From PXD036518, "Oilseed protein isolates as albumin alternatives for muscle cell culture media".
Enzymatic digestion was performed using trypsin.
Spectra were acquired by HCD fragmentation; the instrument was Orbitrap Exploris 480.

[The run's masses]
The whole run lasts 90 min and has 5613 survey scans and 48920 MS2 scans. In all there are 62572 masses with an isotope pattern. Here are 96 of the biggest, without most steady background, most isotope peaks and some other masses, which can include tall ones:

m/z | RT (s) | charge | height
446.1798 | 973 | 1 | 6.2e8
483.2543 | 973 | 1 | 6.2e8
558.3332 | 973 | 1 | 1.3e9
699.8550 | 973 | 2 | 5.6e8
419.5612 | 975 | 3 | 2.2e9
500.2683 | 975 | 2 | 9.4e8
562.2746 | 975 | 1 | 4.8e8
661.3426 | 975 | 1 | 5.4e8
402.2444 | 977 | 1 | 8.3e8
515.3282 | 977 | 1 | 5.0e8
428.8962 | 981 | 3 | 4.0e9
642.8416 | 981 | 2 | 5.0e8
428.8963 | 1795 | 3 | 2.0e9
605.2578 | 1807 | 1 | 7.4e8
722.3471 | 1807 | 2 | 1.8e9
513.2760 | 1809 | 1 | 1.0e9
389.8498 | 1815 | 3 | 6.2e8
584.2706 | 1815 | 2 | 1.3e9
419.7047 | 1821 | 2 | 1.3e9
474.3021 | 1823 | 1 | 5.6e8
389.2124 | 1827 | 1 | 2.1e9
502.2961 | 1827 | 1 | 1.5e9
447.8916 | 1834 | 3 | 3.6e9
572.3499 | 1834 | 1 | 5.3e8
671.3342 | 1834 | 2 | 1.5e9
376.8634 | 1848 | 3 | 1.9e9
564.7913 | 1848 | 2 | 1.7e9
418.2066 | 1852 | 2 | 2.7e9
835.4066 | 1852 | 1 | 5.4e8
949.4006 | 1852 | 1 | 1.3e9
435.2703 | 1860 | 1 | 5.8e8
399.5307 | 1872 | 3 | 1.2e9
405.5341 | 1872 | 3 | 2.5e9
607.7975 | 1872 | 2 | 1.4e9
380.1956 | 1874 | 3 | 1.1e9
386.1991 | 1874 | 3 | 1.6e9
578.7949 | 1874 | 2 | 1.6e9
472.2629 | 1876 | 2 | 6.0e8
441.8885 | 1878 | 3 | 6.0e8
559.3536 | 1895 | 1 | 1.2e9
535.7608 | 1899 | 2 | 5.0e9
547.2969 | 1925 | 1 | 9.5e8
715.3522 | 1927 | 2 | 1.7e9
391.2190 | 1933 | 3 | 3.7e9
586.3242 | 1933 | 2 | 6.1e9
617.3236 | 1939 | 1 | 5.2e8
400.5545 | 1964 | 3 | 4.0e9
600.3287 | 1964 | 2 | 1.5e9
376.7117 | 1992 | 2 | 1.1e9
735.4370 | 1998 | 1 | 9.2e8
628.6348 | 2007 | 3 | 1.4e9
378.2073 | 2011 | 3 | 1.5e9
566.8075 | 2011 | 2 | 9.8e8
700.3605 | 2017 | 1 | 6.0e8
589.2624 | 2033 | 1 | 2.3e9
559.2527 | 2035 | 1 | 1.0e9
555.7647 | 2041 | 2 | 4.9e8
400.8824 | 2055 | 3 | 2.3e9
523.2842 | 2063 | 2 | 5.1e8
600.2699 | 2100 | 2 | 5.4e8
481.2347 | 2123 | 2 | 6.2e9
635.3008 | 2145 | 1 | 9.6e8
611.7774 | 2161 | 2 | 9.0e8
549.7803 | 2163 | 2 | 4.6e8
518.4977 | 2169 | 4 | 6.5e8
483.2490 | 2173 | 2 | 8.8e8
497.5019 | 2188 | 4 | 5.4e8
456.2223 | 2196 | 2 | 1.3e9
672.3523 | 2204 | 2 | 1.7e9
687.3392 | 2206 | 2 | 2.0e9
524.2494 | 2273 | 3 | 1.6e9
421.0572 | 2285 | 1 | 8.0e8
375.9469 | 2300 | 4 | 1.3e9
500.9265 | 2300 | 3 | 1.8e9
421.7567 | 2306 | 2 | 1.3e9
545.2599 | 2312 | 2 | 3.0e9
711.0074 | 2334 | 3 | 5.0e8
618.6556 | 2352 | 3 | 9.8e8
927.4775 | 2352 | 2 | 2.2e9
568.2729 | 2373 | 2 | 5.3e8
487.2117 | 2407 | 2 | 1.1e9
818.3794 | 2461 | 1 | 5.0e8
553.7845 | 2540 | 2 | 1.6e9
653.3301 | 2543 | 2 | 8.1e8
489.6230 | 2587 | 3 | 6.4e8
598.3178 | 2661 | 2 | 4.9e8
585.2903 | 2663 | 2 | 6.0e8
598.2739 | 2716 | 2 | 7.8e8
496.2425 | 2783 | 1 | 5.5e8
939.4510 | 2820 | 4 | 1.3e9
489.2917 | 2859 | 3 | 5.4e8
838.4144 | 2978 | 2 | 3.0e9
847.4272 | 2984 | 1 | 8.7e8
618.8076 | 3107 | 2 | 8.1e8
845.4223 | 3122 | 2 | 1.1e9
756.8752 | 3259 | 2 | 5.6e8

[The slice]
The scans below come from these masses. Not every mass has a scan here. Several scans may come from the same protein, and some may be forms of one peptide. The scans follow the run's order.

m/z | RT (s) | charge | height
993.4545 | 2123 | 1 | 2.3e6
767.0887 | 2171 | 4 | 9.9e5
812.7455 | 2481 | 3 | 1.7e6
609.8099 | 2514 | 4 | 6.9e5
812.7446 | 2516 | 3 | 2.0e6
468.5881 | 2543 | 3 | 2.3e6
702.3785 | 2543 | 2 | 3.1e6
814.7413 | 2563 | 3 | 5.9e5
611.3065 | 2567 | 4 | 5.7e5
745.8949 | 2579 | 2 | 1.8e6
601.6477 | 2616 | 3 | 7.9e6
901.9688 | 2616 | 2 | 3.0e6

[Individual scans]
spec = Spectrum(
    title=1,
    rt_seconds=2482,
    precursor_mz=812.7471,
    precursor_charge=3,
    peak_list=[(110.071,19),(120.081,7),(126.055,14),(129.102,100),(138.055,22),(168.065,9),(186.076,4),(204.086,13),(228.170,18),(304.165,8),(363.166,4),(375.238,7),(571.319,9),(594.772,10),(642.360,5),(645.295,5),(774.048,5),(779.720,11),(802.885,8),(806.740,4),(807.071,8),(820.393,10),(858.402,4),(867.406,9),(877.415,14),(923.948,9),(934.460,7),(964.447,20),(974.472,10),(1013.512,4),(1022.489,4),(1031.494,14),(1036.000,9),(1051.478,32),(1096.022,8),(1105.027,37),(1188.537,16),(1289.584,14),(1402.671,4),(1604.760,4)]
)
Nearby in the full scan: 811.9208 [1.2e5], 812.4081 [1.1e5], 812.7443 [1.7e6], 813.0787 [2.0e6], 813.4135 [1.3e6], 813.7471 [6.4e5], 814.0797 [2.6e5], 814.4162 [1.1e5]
ID: VKFNTIETTLTHSSGPASYGGP(ox)R
Est. probability: 35%
Alternative assignments: VKFNTIETTLTHSSGP(ox)ASYGGPR [35%]
Source protein: Cruciferin (CRUA, P11090) (or a close relative), if the peptide is right
Annotation for the leading candidate: 110.071: H immonium | 120.081: F immonium | 228.170: b2+ | 363.166: internal-FNT | 375.238: b3+ | 594.772: y12++ | 645.295: y13++ | 779.720: y22+++ | 802.885: y16++ | 806.740: parent-H2O+++ | 807.071: parent-NH3+++ | 820.393: y8+ | 858.402: y17-H2O++ | 867.406: y17++ | 877.415: y9+ | 923.948: y18++ | 964.447: y10+ | 974.472: y19++ | 1022.489: y20-H2O++ | 1031.494: y20++ | 1051.478: y11+ | 1096.022: y21-H2O++ | 1105.027: y21++ | 1188.537: y12+ | 1289.584: y13+ | 1402.671: y14+ | 1604.760: y16+

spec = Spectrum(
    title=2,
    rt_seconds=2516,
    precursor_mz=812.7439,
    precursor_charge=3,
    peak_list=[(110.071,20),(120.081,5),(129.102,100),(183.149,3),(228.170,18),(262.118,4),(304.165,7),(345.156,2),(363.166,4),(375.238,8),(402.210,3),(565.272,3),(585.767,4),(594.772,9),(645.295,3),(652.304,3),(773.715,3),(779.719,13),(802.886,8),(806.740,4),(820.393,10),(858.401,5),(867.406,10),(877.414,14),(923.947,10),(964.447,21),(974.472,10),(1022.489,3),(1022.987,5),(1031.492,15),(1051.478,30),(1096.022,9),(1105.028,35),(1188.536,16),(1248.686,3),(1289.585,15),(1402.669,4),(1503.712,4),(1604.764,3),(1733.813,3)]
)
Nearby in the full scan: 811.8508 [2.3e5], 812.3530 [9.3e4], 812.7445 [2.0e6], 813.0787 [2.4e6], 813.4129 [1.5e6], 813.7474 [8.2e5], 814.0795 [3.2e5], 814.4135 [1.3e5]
ID: VKFNTIETTLTHSSGPASYGGP(ox)R
Est. probability: 70%
Source protein: Cruciferin (CRUA, P11090) (or a close relative), if the peptide is right
Annotation: 110.071: H immonium | 120.081: F immonium | 228.170: b2+ | 262.118: internal-FN | 345.156: internal-FNT-H2O | 363.166: internal-FNT | 375.238: b3+ | 402.210: y4+ | 565.272: y5+ | 585.767: y12-H2O++ | 594.772: y12++ | 645.295: y13++ | 652.304: y6+ | 779.719: y22+++ | 802.886: y16++ | 806.740: parent-H2O+++ | 820.393: y8+ | 858.401: y17-H2O++ | 867.406: y17++ | 877.414: y9+ | 923.947: y18++ | 964.447: y10+ | 974.472: y19++ | 1022.489: y20-H2O++ | 1022.987: y20-NH3++ | 1031.492: y20++ | 1051.478: y11+ | 1096.022: y21-H2O++ | 1105.028: y21++ | 1188.536: y12+ | 1248.686: b11+ | 1289.585: y13+ | 1402.669: y14+ | 1503.712: y15+ | 1604.764: y16+ | 1733.813: y17+

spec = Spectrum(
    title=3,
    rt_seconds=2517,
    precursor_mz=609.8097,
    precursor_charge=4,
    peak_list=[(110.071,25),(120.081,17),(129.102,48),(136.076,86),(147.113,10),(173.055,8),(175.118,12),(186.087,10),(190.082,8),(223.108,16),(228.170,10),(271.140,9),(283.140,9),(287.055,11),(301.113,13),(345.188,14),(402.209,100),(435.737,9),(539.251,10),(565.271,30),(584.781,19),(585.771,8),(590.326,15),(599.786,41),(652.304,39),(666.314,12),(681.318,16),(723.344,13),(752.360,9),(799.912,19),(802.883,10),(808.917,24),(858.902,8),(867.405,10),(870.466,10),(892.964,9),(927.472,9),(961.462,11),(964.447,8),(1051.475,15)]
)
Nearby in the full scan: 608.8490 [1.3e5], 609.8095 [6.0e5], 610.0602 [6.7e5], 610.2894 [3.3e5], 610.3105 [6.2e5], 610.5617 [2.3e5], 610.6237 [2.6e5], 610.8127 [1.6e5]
ID: VKFNTIETTLTHSSGPASYGGP(ox)R
Est. probability: 75%
Source protein: Cruciferin (CRUA, P11090) (or a close relative), if the peptide is right
Annotation: 110.071: H immonium | 120.081: F immonium | 136.076: y2-NH3++ | 175.118: y1+ | 228.170: b2+ | 271.140: y2-NH3+ | 283.140: y5++ | 345.188: y3+ | 402.209: y4+ | 565.271: y5+ | 585.771: y12-H2O++ | 590.326: b5+ | 652.304: y6+ | 723.344: y7+ | 752.360: y15++ | 799.912: b15-H2O++ | 802.883: y16++ | 808.917: b15++ | 867.405: y17++ | 892.964: b17++ | 927.472: b18-H2O++ | 964.447: y10+ | 1051.475: y11+

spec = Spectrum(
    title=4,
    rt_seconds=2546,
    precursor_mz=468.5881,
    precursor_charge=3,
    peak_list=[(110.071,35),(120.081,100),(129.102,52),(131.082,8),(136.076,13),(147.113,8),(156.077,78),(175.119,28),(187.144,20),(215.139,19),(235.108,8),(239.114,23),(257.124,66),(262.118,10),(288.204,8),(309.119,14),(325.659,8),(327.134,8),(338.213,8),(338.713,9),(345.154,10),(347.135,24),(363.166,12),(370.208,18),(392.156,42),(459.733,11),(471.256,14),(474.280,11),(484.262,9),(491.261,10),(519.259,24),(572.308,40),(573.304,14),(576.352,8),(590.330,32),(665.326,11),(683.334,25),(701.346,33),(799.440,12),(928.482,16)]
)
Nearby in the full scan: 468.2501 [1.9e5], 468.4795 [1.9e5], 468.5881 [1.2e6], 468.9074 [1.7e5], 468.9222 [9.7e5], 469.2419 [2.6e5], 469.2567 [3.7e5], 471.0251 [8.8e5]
ID: VKFNTIETTLTH
Est. probability: 98%
Source protein: Cruciferin (CRUA, P11090) (or a close relative)
Annotation: 110.071: H immonium | 120.081: F immonium | 156.077: y1+ | 187.144: internal-TI-CO | 215.139: internal-TI | 239.114: y2-H2O+ | 257.124: y2+ | 262.118: internal-FN | 345.154: internal-FNT-H2O | 363.166: internal-FNT | 370.208: y3+ | 471.256: y4+ | 491.261: internal-KFNT | 572.308: y5+ | 573.304: b5-NH3+ | 590.330: b5+ | 683.334: y6-H2O+ | 701.346: y6+

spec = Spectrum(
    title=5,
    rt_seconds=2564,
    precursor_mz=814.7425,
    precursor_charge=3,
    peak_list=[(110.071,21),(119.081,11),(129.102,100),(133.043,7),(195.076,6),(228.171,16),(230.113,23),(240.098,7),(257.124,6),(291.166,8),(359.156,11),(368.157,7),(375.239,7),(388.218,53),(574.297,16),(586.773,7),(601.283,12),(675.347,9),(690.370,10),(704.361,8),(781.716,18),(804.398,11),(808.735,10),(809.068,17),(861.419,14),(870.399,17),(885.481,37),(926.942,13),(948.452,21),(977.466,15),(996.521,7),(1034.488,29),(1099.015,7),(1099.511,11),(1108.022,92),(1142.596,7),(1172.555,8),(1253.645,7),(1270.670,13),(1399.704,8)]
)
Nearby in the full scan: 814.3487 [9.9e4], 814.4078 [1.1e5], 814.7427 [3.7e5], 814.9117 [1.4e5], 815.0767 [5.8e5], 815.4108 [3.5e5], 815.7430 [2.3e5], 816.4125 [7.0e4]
ID: VKFNTIETTLTHSSGPASYGGPR, carrying a sodium ion in place of a proton (+21.982 Da) at an undetermined site
Est. probability: 40%
Source protein: Cruciferin (CRUA, P11090) (or a close relative), if the peptide is right
Annotation: 110.071: H immonium | 228.171: b2+ | 375.239: b3+ | 586.773: y12++ | 704.361: b12++ | 781.716: y22+++ | 804.398: y8+ | 808.735: parent-H2O+++ | 809.068: parent-NH3+++ | 861.419: y9+ | 870.399: y17++ | 926.942: y18++ | 948.452: y10+ | 977.466: y19++ | 1034.488: y20++ | 1099.015: y21-H2O++ | 1099.511: y21-NH3++ | 1108.022: y21++ | 1253.645: b11-NH3+ | 1270.670: b11+

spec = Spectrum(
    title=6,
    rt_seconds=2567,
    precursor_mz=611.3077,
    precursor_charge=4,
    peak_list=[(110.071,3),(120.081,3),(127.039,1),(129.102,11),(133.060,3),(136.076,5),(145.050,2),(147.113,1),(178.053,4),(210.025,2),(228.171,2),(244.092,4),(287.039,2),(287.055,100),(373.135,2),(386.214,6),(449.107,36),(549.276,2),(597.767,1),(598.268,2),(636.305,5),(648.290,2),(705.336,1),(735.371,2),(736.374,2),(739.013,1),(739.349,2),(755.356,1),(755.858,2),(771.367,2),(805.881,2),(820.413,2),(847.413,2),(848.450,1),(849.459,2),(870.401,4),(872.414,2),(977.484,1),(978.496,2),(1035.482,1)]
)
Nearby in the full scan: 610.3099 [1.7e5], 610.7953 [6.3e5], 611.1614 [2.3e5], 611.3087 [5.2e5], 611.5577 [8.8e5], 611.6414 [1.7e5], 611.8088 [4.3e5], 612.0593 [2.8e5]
ID: unidentified

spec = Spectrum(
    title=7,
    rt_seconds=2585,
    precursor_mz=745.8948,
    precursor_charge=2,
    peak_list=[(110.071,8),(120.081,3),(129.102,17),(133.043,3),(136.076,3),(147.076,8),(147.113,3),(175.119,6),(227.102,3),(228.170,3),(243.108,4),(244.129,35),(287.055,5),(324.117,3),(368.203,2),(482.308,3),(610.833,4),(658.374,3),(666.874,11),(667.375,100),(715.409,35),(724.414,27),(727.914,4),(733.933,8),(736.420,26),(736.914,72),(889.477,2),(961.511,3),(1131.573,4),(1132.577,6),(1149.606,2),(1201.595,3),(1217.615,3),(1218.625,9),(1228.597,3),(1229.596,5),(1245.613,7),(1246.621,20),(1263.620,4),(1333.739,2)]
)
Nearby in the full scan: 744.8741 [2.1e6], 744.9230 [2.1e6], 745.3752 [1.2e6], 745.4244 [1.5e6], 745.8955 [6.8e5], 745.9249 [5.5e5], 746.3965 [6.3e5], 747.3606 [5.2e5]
ID: VKFNTIETTLTHS
Est. probability: 35%
Source protein: Cruciferin (CRUA, P11090) (or a close relative), if the peptide is right
Annotation: 110.071: H immonium | 120.081: F immonium | 228.170: b2+ | 243.108: y2+ | 1245.613: y11-H2O+ | 1263.620: y11+

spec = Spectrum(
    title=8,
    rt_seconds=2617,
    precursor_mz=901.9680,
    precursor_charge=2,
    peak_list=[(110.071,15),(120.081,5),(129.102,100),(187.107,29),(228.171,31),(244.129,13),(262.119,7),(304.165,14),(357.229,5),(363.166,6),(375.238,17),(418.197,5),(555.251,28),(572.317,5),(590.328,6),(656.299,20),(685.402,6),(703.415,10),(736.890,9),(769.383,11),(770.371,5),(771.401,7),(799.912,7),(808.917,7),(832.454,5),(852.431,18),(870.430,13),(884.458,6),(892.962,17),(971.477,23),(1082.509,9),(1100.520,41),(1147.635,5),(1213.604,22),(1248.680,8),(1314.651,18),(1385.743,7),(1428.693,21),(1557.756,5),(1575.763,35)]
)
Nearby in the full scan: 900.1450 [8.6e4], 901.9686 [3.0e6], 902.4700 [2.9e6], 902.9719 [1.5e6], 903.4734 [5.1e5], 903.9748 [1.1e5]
Compared with scan 4, this peptide measures about 399.18 Da heavier. Shared peaks include that scan's b5+. Moved by the same mass: scan 4's y1+ to 555.251 (y6+ here), y2+ to 656.299 (y7+ here), y3+ to 769.383 (y8+ here), y4+ to 870.430 (y9+ here), y5+ to 971.477 (y10+ here).
ID: VKFNTIETTLTHSSGPA
Est. probability: 99%
Source protein: Cruciferin (CRUA, P11090) (or a close relative)
Annotation: 110.071: H immonium | 120.081: F immonium | 187.107: y2+ | 228.171: b2+ | 244.129: y3+ | 262.119: internal-FN | 357.229: b3-H2O+ | 363.166: internal-FNT | 375.238: b3+ | 418.197: y5+ | 555.251: y6+ | 572.317: b5-H2O+ | 590.328: b5+ | 656.299: y7+ | 685.402: b6-H2O+ | 703.415: b6+ | 736.890: b13++ | 769.383: y8+ | 771.401: b14-H2O++ | 799.912: b15-H2O++ | 808.917: b15++ | 832.454: b7+ | 852.431: y16++ | 870.430: y9+ | 892.962: parent-H2O++ | 971.477: y10+ | 1082.509: y11-H2O+ | 1100.520: y11+ | 1147.635: b10+ | 1213.604: y12+ | 1248.680: b11+ | 1314.651: y13+ | 1385.743: b12+ | 1428.693: y14+ | 1557.756: y15-H2O+ | 1575.763: y15+

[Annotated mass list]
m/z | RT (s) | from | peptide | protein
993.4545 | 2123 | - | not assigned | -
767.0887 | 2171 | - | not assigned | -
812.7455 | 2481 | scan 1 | VKFNTIETTLTHSSGPASYGGP(ox)R (only a guess) | CRUA (or a close relative), if the peptide is right
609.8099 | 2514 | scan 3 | VKFNTIETTLTHSSGPASYGGP(ox)R (uncertain) | CRUA (or a close relative), if the peptide is right
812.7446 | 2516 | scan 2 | VKFNTIETTLTHSSGPASYGGP(ox)R (uncertain) | CRUA (or a close relative), if the peptide is right
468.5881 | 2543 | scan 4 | VKFNTIETTLTH | CRUA (or a close relative)
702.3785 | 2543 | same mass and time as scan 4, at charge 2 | VKFNTIETTLTH | CRUA (or a close relative)
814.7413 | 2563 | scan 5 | VKFNTIETTLTHSSGPASYGGPR + a sodium ion in place of a proton (+21.982 Da) (site open) (only a guess) | CRUA (or a close relative), if the peptide is right
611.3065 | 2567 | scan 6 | not assigned | -
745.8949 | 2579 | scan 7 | VKFNTIETTLTHS (only a guess) | CRUA (or a close relative), if the peptide is right
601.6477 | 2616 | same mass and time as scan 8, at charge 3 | VKFNTIETTLTHSSGPA | CRUA (or a close relative)
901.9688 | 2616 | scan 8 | VKFNTIETTLTHSSGPA | CRUA (or a close relative)

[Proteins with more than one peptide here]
- Scans 4 and 8: 2 peptides of Cruciferin (CRUA, P11090). These scans cover residues 462-478 of its 488 residues. Each could also come from a close relative. Scans 1, 2, 3, 5 and 7 may belong here too.